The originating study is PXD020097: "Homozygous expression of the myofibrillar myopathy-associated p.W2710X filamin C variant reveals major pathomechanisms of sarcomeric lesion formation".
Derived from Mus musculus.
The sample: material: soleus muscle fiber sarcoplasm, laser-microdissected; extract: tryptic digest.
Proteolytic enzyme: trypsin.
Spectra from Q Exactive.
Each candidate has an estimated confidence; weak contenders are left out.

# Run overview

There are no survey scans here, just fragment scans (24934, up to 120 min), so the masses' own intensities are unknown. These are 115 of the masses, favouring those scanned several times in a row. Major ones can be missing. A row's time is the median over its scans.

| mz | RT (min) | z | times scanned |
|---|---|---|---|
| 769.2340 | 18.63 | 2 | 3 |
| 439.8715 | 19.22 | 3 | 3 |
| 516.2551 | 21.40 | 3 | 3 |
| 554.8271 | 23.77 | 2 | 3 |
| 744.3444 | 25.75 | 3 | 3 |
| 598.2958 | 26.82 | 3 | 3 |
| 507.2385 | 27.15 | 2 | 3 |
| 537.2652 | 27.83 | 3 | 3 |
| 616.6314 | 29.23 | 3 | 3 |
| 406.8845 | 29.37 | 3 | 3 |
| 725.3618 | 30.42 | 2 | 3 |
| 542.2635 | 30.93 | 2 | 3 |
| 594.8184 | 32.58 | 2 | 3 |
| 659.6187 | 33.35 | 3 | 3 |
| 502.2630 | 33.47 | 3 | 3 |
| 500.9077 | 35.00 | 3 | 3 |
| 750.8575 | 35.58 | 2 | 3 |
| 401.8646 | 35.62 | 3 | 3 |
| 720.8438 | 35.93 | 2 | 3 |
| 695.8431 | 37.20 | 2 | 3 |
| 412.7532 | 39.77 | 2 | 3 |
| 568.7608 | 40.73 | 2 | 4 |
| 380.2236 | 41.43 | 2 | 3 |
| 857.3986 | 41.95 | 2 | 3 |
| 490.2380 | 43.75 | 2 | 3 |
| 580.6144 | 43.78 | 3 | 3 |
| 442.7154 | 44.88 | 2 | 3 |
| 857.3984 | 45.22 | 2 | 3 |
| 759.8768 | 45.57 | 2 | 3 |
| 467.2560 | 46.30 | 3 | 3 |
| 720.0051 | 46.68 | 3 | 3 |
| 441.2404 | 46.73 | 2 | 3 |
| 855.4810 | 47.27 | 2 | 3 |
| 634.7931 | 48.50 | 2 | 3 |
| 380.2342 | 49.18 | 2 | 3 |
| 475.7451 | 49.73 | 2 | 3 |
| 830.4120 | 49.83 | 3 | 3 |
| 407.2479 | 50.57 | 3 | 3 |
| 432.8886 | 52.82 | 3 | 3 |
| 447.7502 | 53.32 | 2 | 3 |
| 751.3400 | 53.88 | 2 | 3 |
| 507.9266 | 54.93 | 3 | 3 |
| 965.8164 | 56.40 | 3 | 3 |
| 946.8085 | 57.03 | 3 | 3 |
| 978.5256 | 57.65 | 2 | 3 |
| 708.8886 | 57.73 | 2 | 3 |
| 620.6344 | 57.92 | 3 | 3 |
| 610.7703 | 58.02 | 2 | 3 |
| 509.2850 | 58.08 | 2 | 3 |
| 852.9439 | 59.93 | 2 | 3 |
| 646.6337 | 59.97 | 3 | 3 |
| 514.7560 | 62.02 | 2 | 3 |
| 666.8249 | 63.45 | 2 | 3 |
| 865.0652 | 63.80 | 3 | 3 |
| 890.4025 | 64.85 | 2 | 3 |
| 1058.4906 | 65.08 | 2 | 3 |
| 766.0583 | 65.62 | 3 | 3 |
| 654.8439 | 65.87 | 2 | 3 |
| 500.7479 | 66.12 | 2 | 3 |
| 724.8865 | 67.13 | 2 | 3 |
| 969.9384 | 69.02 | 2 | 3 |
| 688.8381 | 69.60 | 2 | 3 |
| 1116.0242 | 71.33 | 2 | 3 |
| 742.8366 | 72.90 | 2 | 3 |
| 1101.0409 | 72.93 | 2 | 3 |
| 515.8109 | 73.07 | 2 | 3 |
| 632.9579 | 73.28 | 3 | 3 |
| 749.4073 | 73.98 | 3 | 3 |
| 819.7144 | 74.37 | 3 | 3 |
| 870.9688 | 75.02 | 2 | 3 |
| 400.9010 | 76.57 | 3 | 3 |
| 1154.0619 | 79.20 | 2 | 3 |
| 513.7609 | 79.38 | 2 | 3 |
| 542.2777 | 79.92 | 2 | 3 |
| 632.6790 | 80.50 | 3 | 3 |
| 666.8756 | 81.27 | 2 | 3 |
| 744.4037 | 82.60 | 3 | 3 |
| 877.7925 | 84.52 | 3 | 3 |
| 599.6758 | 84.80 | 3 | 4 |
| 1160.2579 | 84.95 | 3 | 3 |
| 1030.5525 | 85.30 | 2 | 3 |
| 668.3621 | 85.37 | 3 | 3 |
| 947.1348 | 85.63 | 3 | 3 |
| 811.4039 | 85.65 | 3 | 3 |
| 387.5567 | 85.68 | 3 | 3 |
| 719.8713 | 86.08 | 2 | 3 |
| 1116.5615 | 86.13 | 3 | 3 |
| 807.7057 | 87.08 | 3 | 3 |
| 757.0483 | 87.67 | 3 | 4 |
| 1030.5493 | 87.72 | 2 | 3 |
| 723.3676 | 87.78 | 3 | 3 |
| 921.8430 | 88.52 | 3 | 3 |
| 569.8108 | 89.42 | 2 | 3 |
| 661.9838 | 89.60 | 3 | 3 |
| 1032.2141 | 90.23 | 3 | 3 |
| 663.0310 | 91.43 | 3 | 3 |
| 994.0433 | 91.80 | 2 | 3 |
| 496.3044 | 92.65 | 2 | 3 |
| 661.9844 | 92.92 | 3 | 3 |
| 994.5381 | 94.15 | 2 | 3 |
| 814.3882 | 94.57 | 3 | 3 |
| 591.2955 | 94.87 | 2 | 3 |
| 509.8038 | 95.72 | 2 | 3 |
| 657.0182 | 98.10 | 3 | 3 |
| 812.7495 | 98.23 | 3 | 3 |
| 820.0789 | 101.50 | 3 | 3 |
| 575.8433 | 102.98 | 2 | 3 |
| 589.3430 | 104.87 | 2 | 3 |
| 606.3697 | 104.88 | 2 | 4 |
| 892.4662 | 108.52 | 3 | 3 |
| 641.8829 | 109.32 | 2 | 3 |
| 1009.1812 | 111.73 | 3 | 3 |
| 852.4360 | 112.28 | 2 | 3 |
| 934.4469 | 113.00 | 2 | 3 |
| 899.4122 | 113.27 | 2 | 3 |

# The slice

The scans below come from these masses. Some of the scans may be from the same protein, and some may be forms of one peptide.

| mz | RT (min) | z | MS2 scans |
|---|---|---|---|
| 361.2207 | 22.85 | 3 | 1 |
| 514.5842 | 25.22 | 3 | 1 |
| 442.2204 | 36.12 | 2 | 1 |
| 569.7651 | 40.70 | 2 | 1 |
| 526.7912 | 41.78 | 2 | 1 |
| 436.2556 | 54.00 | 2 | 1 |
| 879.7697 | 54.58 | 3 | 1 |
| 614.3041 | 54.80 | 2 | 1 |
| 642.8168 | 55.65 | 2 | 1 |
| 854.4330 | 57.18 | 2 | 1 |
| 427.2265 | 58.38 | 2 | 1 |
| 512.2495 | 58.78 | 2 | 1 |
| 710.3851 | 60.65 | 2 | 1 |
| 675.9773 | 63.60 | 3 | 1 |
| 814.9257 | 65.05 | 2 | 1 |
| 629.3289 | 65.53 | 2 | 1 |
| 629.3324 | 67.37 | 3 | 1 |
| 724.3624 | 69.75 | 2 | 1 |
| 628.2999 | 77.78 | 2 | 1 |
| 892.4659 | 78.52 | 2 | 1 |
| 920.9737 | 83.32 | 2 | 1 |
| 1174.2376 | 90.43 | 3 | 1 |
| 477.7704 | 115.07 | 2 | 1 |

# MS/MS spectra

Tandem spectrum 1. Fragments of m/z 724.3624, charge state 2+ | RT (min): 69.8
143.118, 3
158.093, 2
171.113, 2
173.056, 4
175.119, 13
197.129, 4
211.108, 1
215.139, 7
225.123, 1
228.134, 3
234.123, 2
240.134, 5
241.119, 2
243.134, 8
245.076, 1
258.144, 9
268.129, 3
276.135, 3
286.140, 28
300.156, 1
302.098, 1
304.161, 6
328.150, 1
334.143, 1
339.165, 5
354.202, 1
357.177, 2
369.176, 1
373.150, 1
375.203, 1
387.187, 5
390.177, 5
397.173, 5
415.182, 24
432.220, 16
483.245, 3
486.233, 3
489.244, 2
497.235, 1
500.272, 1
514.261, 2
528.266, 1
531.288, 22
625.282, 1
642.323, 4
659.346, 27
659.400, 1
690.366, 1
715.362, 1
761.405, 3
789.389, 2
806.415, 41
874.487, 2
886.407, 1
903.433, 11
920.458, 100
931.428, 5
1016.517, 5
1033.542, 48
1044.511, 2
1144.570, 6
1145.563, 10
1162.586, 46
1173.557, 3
Proposed peptide: DGIEINFQVQER, probability 99%
Protein: Titin (Ttn, A2ASS6)
Fragment assignments: {"920.46": "y7", "1033.54": "y8", "1162.59": "y9", "806.42": "y6", "286.14": "b3", "659.35": "y5", "415.18": "b4", "531.29": "y4", "432.22": "y3", "175.12": "y1", "903.43": "y7-NH3", "1145.56": "y9-NH3", "258.14": "a3", "243.13": "int(IE)", "215.14": "int(IE-CO)", "1144.57": "b10", "304.16": "y2", "339.17": "int(EIN-H2O)", "387.19": "a4", "390.18": "int(NFQ)", "397.17": "b4-H2O", "642.32": "y5-NH3", "173.06": "b2", "143.12": "int(GI-CO)", "228.13": "int(IN)", "276.14": "int(FQ)", "268.13": "b3-H2O", "158.09": "y1-NH3", "171.11": "int(GI)", "514.26": "y4-NH3", "489.24": "int(NFQV)", "357.18": "int(EIN)", "300.16": "int(GIE)", "225.12": "int(IE-H2O)", "528.27": "b5", "500.27": "a5", "625.28": "b6-NH3", "375.20": "int(INF)", "715.36": "precursor-H2O^2+"}
Likely also present: SVM(+15.99)LQIAATELEK, charge 2, m/z 724.89; its peaks: b3 334.14, y6 690.37, y7 761.41, y8 874.49

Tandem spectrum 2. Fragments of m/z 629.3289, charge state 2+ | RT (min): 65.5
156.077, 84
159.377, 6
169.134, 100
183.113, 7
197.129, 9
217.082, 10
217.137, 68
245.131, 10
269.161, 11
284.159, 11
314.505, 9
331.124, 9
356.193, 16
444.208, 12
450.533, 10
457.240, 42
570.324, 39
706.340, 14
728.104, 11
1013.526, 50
Proposed peptide: IMSENLLTSIH, probability 99%
Protein: Titin (Ttn, A2ASS6)
Fragment assignments: {"156.08": "y1", "217.14": "a2", "1013.53": "y9", "457.24": "y4", "570.32": "y5", "356.19": "y3", "444.21": "int(SENL)", "269.16": "y2", "217.08": "int(SE)", "245.13": "b2", "331.12": "int(SEN)"}

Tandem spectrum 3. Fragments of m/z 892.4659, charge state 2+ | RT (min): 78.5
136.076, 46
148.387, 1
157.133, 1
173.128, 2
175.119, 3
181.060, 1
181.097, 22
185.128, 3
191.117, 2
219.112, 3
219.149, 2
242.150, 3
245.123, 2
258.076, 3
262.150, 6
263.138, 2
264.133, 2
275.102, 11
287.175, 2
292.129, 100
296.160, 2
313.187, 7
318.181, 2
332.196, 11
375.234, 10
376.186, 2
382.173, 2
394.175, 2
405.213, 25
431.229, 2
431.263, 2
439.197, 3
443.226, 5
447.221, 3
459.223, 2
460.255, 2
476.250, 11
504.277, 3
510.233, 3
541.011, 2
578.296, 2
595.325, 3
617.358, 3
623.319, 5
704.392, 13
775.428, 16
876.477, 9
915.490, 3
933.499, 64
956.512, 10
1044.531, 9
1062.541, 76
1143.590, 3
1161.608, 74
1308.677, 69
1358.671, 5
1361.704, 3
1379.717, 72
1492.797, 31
Proposed peptide: YQIAFVEGTASLEISR, probability 99%
Protein: Titin (Ttn, A2ASS6)
Fragment assignments: {"292.13": "b2", "1062.54": "y10", "1161.61": "y11", "1379.72": "y13", "1308.68": "y12", "933.50": "y9", "136.08": "imm. Y", "1492.80": "y14", "405.21": "b3", "775.43": "y7", "704.39": "y6", "275.10": "b2-NH3", "476.25": "b4", "332.20": "int(IAF)", "375.23": "y3", "1044.53": "y10-H2O", "876.48": "y8", "313.19": "int(QIA)", "262.15": "y2", "623.32": "b5", "1361.70": "y13-H2O", "1143.59": "y11-H2O", "242.15": "int(QI)", "447.22": "int(AFVE)", "504.28": "y4", "175.12": "y1", "595.33": "a5", "915.49": "y9-H2O", "617.36": "y5", "185.13": "int(IA)", "219.11": "int(AF)", "459.22": "b4-NH3", "318.18": "int(AFV)", "376.19": "int(FVE)", "264.13": "a2", "431.26": "int(IAFV)", "460.26": "int(QIAF)", "245.12": "y2-NH3", "191.12": "int(AF-CO)", "157.13": "int(IA-CO)"}

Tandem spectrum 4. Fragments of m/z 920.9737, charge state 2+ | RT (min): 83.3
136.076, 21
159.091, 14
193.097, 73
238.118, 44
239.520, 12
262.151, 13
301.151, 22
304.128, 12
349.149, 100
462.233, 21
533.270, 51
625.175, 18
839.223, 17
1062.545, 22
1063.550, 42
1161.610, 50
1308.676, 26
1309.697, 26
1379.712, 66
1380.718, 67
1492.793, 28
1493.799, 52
Proposed peptide: (+57.02)-YQIAFVEGTASLEISR, probability 40%
Protein: Titin (Ttn, A2ASS6), if the peptide is right
Fragment assignments: {"349.15": "b2", "193.10": "a1", "1380.72": "y13 isotope", "1379.71": "y13", "533.27": "b4", "1161.61": "y11", "1492.79": "y14", "1308.68": "y12", "1062.55": "y10", "136.08": "imm. Y", "462.23": "b3", "262.15": "y2"}

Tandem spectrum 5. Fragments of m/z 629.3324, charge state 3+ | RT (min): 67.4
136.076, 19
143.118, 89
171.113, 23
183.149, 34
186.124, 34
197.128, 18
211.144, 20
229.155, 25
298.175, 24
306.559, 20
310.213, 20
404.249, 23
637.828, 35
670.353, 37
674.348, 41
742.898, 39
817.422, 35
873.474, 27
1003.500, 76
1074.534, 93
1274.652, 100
Proposed peptide: VAGSSPISIAWFHEK(+27.99)TK, probability 85%; VAGSSPISIAWFHEKT(+27.99)K, probability 5%
Positional isomers that this scan does not fully resolve.
Protein: Titin (Ttn, A2ASS6)
Fragment assignments (first sequence): {"1274.65": "y10", "1074.53": "y8", "143.12": "a2", "1003.50": "y7", "742.90": "y12^2+", "670.35": "y5", "637.83": "y10^2+", "817.42": "y6", "183.15": "int(PI-CO)", "298.18": "int(SPI)", "171.11": "b2", "404.25": "y3", "211.14": "int(PI)"}

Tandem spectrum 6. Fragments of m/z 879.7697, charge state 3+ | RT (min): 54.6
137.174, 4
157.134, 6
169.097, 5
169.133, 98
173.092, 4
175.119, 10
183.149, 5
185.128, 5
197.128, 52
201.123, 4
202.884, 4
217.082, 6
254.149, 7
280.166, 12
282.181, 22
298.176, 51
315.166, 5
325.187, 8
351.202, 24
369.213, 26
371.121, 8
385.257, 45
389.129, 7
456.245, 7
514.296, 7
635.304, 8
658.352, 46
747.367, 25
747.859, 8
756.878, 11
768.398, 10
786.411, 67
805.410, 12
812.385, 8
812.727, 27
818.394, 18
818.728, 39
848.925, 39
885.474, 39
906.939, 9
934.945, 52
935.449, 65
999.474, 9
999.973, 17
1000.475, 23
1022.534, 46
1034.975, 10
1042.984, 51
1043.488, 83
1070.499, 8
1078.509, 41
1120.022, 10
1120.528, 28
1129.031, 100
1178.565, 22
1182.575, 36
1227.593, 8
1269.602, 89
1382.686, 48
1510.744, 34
Proposed peptide: LAPVTASEGDSVQLSC(+57.02)HVQGSEPIR, probability 99%
Protein: Titin (Ttn, A2ASS6)
Fragment assignments: {"1129.03": "y21^2+", "169.13": "int(PV-CO)", "1269.60": "y11", "1043.49": "y19^2+ isotope", "786.41": "y7", "935.45": "y17^2+ isotope", "197.13": "int(PV)", "934.95": "y17^2+", "1042.98": "y19^2+", "298.18": "int(PVT)", "1382.69": "y12", "658.35": "y6", "1022.53": "y9", "385.26": "y3", "1078.51": "y20^2+", "848.93": "y15^2+", "885.47": "y8", "818.73": "y23^3+ isotope", "1182.58": "y10", "1510.74": "y13", "369.21": "int(APVT)", "747.37": "y13-NH3^2+", "1000.48": "y18^2+ 2nd isotope", "1178.57": "y22^2+", "282.18": "b3", "818.39": "y23^3+", "999.97": "y18^2+ isotope", "280.17": "int(PVT-H2O)", "805.41": "y14^2+", "1120.02": "y21-H2O^2+", "768.40": "y7-H2O", "175.12": "y1", "999.47": "y18^2+", "635.30": "y11^2+", "456.25": "int(PVTAS)", "389.13": "int(SEGD)", "514.30": "y4", "157.13": "a2", "217.08": "int(SE)", "315.17": "int(SVQ)", "185.13": "b2", "169.10": "int(AP)", "201.12": "int(VT)", "173.09": "int(TA)"}

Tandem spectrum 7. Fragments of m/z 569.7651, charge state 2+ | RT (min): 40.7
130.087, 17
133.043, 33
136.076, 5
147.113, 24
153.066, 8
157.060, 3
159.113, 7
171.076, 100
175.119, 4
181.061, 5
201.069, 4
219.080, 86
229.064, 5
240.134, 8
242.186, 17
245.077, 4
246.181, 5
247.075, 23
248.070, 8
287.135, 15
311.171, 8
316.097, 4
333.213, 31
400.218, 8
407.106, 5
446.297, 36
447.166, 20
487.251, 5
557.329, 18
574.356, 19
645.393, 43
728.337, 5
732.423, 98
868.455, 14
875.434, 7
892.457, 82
Proposed peptide: DMC(+57.02)SAQLSVK, probability 99%
Protein: Titin (Ttn, A2ASS6)
Fragment assignments: {"732.42": "y7", "219.08": "a2", "892.46": "y8", "645.39": "y6", "446.30": "y4", "133.04": "imm. C(cam)", "333.21": "y3", "147.11": "y1", "247.08": "b2", "447.17": "int(C(+57.02)SAQ)", "574.36": "y5", "557.33": "y5-NH3", "130.09": "y1-NH3", "287.14": "int(SAQ)", "248.07": "int(C(+57.02)S)", "400.22": "int(SAQL)", "875.43": "y8-NH3", "229.06": "b2-H2O", "407.11": "b3", "246.18": "y2"}

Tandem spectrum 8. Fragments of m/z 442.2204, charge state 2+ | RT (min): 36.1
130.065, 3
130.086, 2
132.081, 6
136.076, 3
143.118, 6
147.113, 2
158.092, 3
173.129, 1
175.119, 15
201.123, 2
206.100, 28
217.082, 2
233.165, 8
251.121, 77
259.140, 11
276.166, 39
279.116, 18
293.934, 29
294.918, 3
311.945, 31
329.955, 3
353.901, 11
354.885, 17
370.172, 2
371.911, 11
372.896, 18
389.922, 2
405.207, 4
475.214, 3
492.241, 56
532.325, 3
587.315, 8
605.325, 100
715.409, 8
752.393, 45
Proposed peptide: MFISETR, probability 99%
Protein: Titin (Ttn, A2ASS6)
Fragment assignments: {"605.33": "y5", "251.12": "a2", "492.24": "y4", "752.39": "y6", "276.17": "y2", "279.12": "b2", "175.12": "y1", "259.14": "y2-NH3", "587.32": "y5-H2O", "405.21": "y3", "475.21": "y4-NH3", "158.09": "y1-NH3", "201.12": "int(IS)", "217.08": "int(SE)", "173.13": "int(IS-CO)"}

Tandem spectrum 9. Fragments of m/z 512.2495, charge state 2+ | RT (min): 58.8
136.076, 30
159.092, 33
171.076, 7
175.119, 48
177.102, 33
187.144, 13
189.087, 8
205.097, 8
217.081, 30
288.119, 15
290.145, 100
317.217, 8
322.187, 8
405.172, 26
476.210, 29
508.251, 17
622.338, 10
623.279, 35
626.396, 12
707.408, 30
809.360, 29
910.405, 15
Proposed peptide: ITWFAN(+0.98)DR, probability 99%
Protein: Titin (Ttn, A2ASS6)
Fragment assignments: {"290.15": "y2", "175.12": "y1", "623.28": "y5", "159.09": "imm. W", "476.21": "y4", "809.36": "y6", "405.17": "y3", "910.41": "y7", "187.14": "a2"}

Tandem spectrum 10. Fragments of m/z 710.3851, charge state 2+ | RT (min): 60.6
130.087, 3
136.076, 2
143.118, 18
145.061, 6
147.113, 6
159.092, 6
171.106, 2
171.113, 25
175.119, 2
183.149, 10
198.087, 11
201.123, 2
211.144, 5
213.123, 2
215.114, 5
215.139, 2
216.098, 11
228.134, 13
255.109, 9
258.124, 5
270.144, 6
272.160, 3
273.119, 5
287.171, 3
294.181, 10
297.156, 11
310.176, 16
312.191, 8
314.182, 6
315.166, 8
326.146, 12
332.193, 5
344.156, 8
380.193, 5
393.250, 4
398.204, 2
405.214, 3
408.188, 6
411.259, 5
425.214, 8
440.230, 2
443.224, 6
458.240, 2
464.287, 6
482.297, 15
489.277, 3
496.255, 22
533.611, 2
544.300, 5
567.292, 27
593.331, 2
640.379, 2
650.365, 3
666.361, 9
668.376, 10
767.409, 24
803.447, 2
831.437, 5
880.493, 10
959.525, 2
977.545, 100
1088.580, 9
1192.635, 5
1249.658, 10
Proposed peptide: VAGSQPITVAWYK, probability 99%
Protein: Titin (Ttn, A2ASS6)
Fragment assignments: {"977.55": "y8", "567.29": "y4", "171.11": "b2", "767.41": "y6", "496.26": "y3", "143.12": "a2", "310.18": "y2", "482.30": "int(PITVA)", "228.13": "b3", "216.10": "int(SQ)", "297.16": "b4-H2O", "198.09": "int(SQ-H2O)", "668.38": "int(PITVAW)", "294.18": "int(PIT-H2O)", "183.15": "int(PI-CO)", "880.49": "y7", "1249.66": "y11", "666.36": "y5", "255.11": "int(GSQ-H2O)", "1088.58": "y9-NH3", "344.16": "int(AGSQ)", "425.21": "b5-H2O", "315.17": "b4", "312.19": "int(PIT)", "147.11": "y1", "145.06": "int(GS)", "159.09": "imm. W", "443.22": "b5", "273.12": "int(GSQ)", "1192.64": "y10", "258.12": "int(AW)", "544.30": "y9-H2O^2+", "211.14": "int(PI)", "411.26": "int(PITV)", "130.09": "y1-NH3", "272.16": "int(TVA)", "489.28": "y8^2+", "287.17": "a4", "215.14": "int(IT)", "136.08": "imm. Y", "458.24": "int(TVAW)", "201.12": "int(TV)"}

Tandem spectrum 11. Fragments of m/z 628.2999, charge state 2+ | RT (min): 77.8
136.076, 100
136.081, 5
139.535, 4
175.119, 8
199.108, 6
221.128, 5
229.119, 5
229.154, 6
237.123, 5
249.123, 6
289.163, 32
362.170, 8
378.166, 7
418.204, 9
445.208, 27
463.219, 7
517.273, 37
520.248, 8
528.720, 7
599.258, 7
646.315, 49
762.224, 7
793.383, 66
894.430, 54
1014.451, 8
Proposed peptide: (+27.99)-GLYTFEVENR, probability 90%
Protein: Titin (Ttn, A2ASS6)
Fragment assignments: {"136.08": "imm. Y", "793.38": "y6", "894.43": "y7", "646.32": "y5", "517.27": "y4", "289.16": "y2", "445.21": "b4-H2O", "418.20": "y3", "175.12": "y1", "520.25": "y8-H2O^2+", "362.17": "b3", "378.17": "int(TFE)", "463.22": "b4", "199.11": "b2", "249.12": "int(TF)", "229.12": "int(EV)", "221.13": "int(TF-CO)"}

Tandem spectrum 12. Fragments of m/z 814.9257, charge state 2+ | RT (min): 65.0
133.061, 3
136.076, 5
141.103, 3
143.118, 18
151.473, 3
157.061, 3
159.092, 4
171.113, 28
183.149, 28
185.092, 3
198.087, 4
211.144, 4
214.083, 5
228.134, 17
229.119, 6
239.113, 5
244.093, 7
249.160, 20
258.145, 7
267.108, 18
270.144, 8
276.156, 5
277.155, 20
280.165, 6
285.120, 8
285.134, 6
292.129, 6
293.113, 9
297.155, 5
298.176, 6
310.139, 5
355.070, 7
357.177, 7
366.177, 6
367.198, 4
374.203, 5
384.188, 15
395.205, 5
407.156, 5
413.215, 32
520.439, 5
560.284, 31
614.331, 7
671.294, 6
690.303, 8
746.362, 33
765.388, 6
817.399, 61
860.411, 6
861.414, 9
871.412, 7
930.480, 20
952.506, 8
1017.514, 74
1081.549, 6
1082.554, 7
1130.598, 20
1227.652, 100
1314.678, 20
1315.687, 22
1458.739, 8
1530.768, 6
Compared with scan 5, this peptide measures about 257.14 Da lighter. Shared peaks include scan 5's b2. Moved by the same mass: scan 5's y5 to 413.22 (y3 here), y6 to 560.28 (y4 here), y7 to 746.36 (y5 here), y8 to 817.40 (y6 here), y10 to 1017.51 (y8 here).
Proposed peptide: VAGSSPISIAWFHEK, probability 99%
Protein: Titin (Ttn, A2ASS6)
Fragment assignments: {"1227.65": "y10", "1017.51": "y8", "817.40": "y6", "746.36": "y5", "413.22": "y3", "560.28": "y4", "171.11": "b2", "183.15": "int(PI-CO)", "1315.69": "y11 isotope", "930.48": "y7", "1130.60": "y9", "1314.68": "y11", "143.12": "a2", "267.11": "int(HE)", "228.13": "b3", "384.19": "b5-H2O", "1458.74": "y13", "614.33": "y10^2+", "258.15": "y2-H2O", "280.17": "int(SPI-H2O)", "765.39": "y14^2+", "298.18": "int(SPI)", "285.13": "int(FH)", "297.16": "b4-H2O", "395.21": "y3-H2O", "239.11": "int(HE-CO)", "276.16": "y2", "211.14": "int(PI)", "159.09": "imm. W", "185.09": "int(SP)"}

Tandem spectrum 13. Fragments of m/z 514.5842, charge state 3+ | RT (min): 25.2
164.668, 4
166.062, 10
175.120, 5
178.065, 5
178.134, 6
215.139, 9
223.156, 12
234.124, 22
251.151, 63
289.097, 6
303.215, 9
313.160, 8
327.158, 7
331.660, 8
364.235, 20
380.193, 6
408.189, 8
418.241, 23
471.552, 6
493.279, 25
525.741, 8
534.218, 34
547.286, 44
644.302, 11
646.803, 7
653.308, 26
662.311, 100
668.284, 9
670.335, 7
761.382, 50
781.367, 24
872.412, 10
Proposed peptide: IHLEC(+57.02)QVDEDRK, probability 99%
Protein: Titin (Ttn, A2ASS6)
Fragment assignments: {"662.31": "y5", "251.15": "b2", "761.38": "y6", "547.29": "y4", "653.31": "b5", "493.28": "b4", "781.37": "b6", "418.24": "y3", "364.24": "b3", "223.16": "a2", "644.30": "y5-H2O", "872.41": "y7-NH3", "303.22": "y2", "331.66": "y5^2+", "327.16": "b5^2+", "289.10": "int(C(+57.02)Q)", "380.19": "int(HLE)"}

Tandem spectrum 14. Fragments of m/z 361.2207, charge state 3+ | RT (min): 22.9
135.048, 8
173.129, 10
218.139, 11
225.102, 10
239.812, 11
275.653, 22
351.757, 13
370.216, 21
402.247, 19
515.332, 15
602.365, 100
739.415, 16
Proposed peptide: KLTHSLNIR, probability 99%
Protein: Titin (Ttn, A2ASS6)
Fragment assignments: {"602.37": "y5", "275.65": "b5-NH3^2+", "370.22": "y6^2+", "402.25": "y3", "515.33": "y4"}

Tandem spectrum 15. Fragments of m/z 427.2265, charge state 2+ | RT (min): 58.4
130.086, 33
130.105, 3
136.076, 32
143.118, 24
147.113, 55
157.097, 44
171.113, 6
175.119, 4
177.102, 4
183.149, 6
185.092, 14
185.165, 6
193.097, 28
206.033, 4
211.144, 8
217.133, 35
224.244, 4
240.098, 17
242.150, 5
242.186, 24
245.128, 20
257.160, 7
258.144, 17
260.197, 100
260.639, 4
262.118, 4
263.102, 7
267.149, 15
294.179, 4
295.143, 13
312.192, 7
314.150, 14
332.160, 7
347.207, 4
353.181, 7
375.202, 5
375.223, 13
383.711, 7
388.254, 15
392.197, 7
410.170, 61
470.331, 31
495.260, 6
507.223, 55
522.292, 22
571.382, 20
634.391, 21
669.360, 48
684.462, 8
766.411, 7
Proposed peptide: SPFFDIK, probability 99%
Protein: Titin (Ttn, A2ASS6)
Fragment assignments: {"260.20": "y2", "410.17": "int(FFD)", "507.22": "int(PFFD)", "147.11": "y1", "669.36": "y5", "157.10": "a2", "217.13": "int(PF-CO)", "130.09": "y1-NH3", "242.19": "y2-H2O", "522.29": "y4", "245.13": "int(PF)", "267.15": "int(FF-CO)", "185.09": "b2", "314.15": "b3-H2O", "295.14": "int(FF)", "375.22": "y3", "332.16": "b3", "263.10": "int(FD)", "766.41": "y6", "383.71": "y6^2+", "392.20": "int(PFF)"}

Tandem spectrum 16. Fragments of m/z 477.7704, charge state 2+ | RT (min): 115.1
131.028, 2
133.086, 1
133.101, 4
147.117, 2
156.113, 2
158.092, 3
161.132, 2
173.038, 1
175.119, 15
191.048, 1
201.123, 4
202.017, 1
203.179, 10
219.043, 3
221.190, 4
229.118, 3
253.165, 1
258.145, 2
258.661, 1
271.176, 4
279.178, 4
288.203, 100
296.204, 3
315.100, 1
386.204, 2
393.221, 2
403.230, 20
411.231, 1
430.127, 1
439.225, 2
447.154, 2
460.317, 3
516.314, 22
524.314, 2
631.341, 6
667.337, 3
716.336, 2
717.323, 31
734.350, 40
Proposed peptide: LTHSLN(+0.98)IR, probability 90%
Protein: Titin (Ttn, A2ASS6)
Fragment assignments: {"288.20": "y2", "516.31": "y4", "403.23": "y3", "175.12": "y1", "271.18": "y2-NH3", "201.12": "int(SL)", "229.12": "int(LN(+0.98))", "667.34": "b6", "158.09": "y1-NH3", "439.23": "b4", "386.20": "y3-NH3", "258.66": "y4^2+"}

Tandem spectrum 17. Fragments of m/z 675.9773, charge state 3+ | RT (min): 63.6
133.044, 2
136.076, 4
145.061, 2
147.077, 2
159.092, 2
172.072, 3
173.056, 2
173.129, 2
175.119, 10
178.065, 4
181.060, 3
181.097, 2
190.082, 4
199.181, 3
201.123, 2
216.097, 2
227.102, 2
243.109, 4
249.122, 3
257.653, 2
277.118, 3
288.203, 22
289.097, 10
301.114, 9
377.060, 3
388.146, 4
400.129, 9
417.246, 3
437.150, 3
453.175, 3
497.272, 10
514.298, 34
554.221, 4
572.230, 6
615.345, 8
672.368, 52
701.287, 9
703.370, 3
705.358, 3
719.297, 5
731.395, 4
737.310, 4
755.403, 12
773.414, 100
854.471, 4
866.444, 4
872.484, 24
Proposed peptide: N(+0.98)GQSTTFEC(+57.02)QVTGTPEIR, probability 98%
Protein: Titin (Ttn, A2ASS6)
Fragment assignments: {"773.41": "y7", "672.37": "y6", "514.30": "y4", "872.48": "y8", "288.20": "y2", "755.40": "y7-H2O", "497.27": "y4-NH3", "289.10": "int(C(+57.02)Q)", "175.12": "y1", "301.11": "b3", "615.35": "y5", "572.23": "b6-H2O", "719.30": "b7-H2O", "737.31": "b7", "388.15": "b4", "854.47": "y8-H2O", "437.15": "int(FEC(+57.02))", "417.25": "y3", "277.12": "int(FE)", "249.12": "int(TF)", "201.12": "int(VT)", "173.06": "b2", "257.65": "y4^2+", "227.10": "int(PE)", "216.10": "int(QS)", "173.13": "int(VT-CO)", "145.06": "a2", "133.04": "imm. C(cam)"}

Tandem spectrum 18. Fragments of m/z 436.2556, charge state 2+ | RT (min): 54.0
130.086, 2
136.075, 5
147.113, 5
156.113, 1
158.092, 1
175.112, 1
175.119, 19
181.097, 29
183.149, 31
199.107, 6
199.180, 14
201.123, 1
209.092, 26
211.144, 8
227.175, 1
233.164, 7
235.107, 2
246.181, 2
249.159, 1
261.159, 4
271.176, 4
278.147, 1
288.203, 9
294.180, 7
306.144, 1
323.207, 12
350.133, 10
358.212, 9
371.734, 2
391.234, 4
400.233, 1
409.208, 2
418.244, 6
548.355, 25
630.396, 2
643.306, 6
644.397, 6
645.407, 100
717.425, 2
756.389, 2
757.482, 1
Proposed peptide: EPPIFIR, probability 98%
Protein: Titin (Ttn, A2ASS6)
Fragment assignments: {"645.41": "y5", "183.15": "int(PI-CO)", "209.09": "b2-H2O", "548.36": "y4", "175.12": "y1", "323.21": "y5^2+", "358.21": "int(PIF)", "288.20": "y2", "211.14": "int(PI)", "233.16": "int(IF-CO)", "418.24": "y3-NH3", "199.11": "a2", "271.18": "y2-NH3", "261.16": "int(IF)", "371.73": "y6^2+", "158.09": "y1-NH3", "306.14": "b3-H2O"}

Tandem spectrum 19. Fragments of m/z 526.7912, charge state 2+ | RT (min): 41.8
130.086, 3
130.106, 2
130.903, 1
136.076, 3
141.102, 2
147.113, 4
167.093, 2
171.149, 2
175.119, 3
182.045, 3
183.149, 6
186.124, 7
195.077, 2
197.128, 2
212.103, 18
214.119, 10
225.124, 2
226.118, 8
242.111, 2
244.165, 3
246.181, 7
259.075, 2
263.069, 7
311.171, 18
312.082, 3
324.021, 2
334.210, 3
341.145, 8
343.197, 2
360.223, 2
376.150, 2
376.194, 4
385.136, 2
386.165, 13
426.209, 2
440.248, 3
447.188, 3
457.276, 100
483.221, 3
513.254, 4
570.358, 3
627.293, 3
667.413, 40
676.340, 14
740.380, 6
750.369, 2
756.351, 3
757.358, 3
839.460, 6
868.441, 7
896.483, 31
Proposed peptide: (+57.02)-VGGDPIPNVK, probability 75%
Protein: Titin (Ttn, A2ASS6), if the peptide is right
Fragment assignments: {"457.28": "y4", "667.41": "y6", "896.48": "y9", "311.17": "int(PNV)", "212.10": "int(PN)", "386.17": "b4", "214.12": "b2", "246.18": "y2", "186.12": "a2", "839.46": "y8", "147.11": "y1", "334.21": "y6^2+", "440.25": "y4-NH3", "483.22": "b5", "130.09": "y1-NH3", "570.36": "y5", "360.22": "y3", "343.20": "y3-NH3"}

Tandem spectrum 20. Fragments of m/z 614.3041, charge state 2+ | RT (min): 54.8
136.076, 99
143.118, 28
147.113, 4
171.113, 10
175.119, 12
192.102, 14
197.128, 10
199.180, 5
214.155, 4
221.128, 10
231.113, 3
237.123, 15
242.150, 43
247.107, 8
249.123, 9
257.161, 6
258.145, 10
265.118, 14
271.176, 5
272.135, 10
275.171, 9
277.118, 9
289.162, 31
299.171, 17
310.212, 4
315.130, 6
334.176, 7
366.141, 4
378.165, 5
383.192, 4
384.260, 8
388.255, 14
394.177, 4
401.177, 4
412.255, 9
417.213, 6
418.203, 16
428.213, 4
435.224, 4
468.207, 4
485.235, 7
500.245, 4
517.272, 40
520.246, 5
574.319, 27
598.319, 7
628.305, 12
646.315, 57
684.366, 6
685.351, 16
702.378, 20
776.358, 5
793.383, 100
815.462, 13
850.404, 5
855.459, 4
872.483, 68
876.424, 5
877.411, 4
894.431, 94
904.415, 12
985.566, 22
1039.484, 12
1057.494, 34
Compared with scan 11, this peptide measures about 27.99 Da lighter. Shared peaks include scan 11's y1, y2, y3, y4, y5, y6 and y7. Shifted by that mass: scan 11's b2 to 171.11, b3 to 334.18, b4 to 435.22.
Proposed peptide: GLYTFEVENR, probability 99%
Protein: Titin (Ttn, A2ASS6)
Fragment assignments: {"793.38": "y6", "136.08": "imm. Y", "894.43": "y7", "646.32": "y5", "517.27": "y4", "1057.49": "y8", "289.16": "y2", "143.12": "a2", "418.20": "y3", "237.12": "int(YT-CO)", "265.12": "int(YT)", "628.31": "y5-H2O", "1039.48": "y8-H2O", "175.12": "y1", "272.14": "y2-NH3", "221.13": "int(TF-CO)", "171.11": "b2", "249.12": "int(TF)", "277.12": "int(FE)", "247.11": "int(YT-H2O)", "334.18": "b3", "417.21": "b4-H2O", "876.42": "y7-H2O", "520.25": "y8-H2O^2+", "776.36": "y6-NH3", "378.17": "int(TFE)", "435.22": "b4", "877.41": "y7-NH3", "500.25": "y4-NH3", "401.18": "y3-NH3", "231.11": "int(TF-H2O)"}
Likely also present: GAILGIQGEIQK, charge 2, m/z 613.86; its peaks: y1 147.11, b3 242.15, y2 275.17, y3 388.26, b5 412.26, y5 574.32, y6 702.38, y7 815.46, y8 872.48, y9 985.57

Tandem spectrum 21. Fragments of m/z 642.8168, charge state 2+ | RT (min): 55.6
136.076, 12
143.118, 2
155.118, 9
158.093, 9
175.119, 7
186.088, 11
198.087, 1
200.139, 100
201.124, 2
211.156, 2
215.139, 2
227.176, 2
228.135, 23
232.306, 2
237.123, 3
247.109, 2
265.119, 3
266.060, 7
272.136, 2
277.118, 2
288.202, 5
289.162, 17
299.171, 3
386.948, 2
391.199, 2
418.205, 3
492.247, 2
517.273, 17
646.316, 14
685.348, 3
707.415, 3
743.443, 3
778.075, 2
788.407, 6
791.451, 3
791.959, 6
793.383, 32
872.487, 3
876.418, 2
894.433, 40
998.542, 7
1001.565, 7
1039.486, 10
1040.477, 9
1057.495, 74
Relative to scan 20, this peptide measures about 57.03 Da heavier. Shared peaks include that scan's y1, y2, y3, y4, y5, y6, y7 and y8. Moved by the same mass: that scan's b2 to 228.14, b3 to 391.20, b4 to 492.25.
Proposed peptide: (+57.02)-GLYTFEVENR, probability 65%
Protein: Titin (Ttn, A2ASS6), if the peptide is right
Fragment assignments: {"200.14": "a2", "1057.50": "y8", "894.43": "y7", "793.38": "y6", "228.14": "b2", "517.27": "y4", "289.16": "y2", "646.32": "y5", "136.08": "imm. Y", "1039.49": "y8-H2O", "1040.48": "y8-NH3", "158.09": "y1-NH3", "175.12": "y1", "237.12": "int(YT-CO)", "265.12": "int(YT)", "418.21": "y3", "876.42": "y7-H2O", "272.14": "y2-NH3", "492.25": "b4", "391.20": "b3", "277.12": "int(FE)", "247.11": "int(YT-H2O)"}

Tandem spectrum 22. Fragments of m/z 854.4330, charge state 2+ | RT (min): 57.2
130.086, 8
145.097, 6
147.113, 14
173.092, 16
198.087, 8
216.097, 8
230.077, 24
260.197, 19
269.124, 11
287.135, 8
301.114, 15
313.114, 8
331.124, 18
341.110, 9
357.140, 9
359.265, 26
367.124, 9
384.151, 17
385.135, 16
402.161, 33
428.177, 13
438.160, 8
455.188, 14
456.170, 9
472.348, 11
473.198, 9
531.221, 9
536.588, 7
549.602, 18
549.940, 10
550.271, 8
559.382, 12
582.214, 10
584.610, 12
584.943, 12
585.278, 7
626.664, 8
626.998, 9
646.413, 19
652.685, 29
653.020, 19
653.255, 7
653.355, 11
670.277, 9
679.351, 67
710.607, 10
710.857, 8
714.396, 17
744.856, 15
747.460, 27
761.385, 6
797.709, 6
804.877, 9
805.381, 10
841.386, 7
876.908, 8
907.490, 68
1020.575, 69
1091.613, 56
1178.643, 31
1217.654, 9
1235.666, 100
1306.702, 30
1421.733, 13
Proposed peptide: ATNDAGSALC(+57.02)TSSIVIK, probability 99%
Protein: Titin (Ttn, A2ASS6)
Fragment assignments: {"1235.67": "y12", "1020.58": "y9", "907.49": "y8", "1091.61": "y10", "402.16": "b4", "1178.64": "y11", "1306.70": "y13", "747.46": "y7", "359.27": "y3", "230.08": "int(ND)", "646.41": "y6", "260.20": "y2", "331.12": "int(TND)", "384.15": "b4-H2O", "173.09": "b2", "385.14": "b4-NH3", "301.11": "int(NDA)", "147.11": "y1", "455.19": "b5-H2O", "1421.73": "y14", "559.38": "y5", "269.12": "b3-H2O", "472.35": "y4", "473.20": "b5", "456.17": "b5-NH3", "670.28": "b8-H2O", "1217.65": "y12-H2O", "216.10": "int(TN)", "130.09": "y1-NH3", "198.09": "int(TN-H2O)", "313.11": "int(TND-H2O)", "287.14": "b3", "145.10": "a2"}

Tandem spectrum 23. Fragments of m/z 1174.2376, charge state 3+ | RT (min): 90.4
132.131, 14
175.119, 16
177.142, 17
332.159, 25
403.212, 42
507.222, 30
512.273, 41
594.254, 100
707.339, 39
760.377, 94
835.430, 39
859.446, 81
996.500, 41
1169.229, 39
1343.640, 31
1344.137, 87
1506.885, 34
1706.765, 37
Proposed peptide: SPFFDIKPVSIDVIAGESADFEC(+57.02)HVTGAQPMR, probability 90%
Protein: Titin (Ttn, A2ASS6)
Fragment assignments: {"594.25": "b5", "760.38": "y7", "1344.14": "y25^2+ isotope", "859.45": "y8", "403.21": "y3", "512.27": "int(PVSID)", "996.50": "y9", "707.34": "b6", "835.43": "b7", "1343.64": "y25^2+", "507.22": "int(PFFD)", "332.16": "b3", "175.12": "y1"}

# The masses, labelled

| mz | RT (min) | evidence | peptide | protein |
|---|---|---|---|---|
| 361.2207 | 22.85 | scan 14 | KLTHSLNIR | Ttn |
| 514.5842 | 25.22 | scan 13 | IHLEC(+57.02)QVDEDRK | Ttn |
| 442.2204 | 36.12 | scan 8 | MFISETR | Ttn |
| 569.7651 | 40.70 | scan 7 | DMC(+57.02)SAQLSVK | Ttn |
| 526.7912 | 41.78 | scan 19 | (+57.02)-VGGDPIPNVK (uncertain) | Ttn, if the peptide is right |
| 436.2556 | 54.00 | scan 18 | EPPIFIR | Ttn |
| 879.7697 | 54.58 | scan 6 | LAPVTASEGDSVQLSC(+57.02)HVQGSEPIR | Ttn |
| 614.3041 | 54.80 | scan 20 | GLYTFEVENR | Ttn |
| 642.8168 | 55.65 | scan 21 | (+57.02)-GLYTFEVENR (uncertain) | Ttn, if the peptide is right |
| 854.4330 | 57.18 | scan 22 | ATNDAGSALC(+57.02)TSSIVIK | Ttn |
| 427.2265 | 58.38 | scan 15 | SPFFDIK | Ttn |
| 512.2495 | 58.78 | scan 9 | ITWFAN(+0.98)DR | Ttn |
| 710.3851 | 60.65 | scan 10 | VAGSQPITVAWYK | Ttn |
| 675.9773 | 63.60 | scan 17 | N(+0.98)GQSTTFEC(+57.02)QVTGTPEIR | Ttn |
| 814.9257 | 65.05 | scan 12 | VAGSSPISIAWFHEK | Ttn |
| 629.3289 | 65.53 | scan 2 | IMSENLLTSIH | Ttn |
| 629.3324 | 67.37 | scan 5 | VAGSSPISIAWFHEK(+27.99)TK (site uncertain) | Ttn |
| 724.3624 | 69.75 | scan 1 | DGIEINFQVQER | Ttn |
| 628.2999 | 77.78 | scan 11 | (+27.99)-GLYTFEVENR | Ttn |
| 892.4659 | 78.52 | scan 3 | YQIAFVEGTASLEISR | Ttn |
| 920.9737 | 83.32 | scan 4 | (+57.02)-YQIAFVEGTASLEISR (only a guess) | Ttn, if the peptide is right |
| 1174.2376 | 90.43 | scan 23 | SPFFDIKPVSIDVIAGESADFEC(+57.02)HVTGAQPMR | Ttn |
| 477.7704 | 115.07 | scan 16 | LTHSLN(+0.98)IR | Ttn |

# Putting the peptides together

- Scans 1, 2, 3, 5, 6, 7, 8, 9, 10, 11, 12, 13, 14, 15, 16, 17, 18, 20, 22 and 23: 19 peptides of Titin (Ttn, A2ASS6). These scans cover residues 3026-3034, 3188-3199, 3211-3217, 4549-4560, 5047-5062, 5219-5226, 5763-5780, 5841-5847, 6711-6727, 7158-7189, 7240-7249, 7601-7610, 8335-8345, 9161-9173, 9212-9228 and 9240-9264 of its 35213 residues. Scans 4, 19 and 21 may belong here too.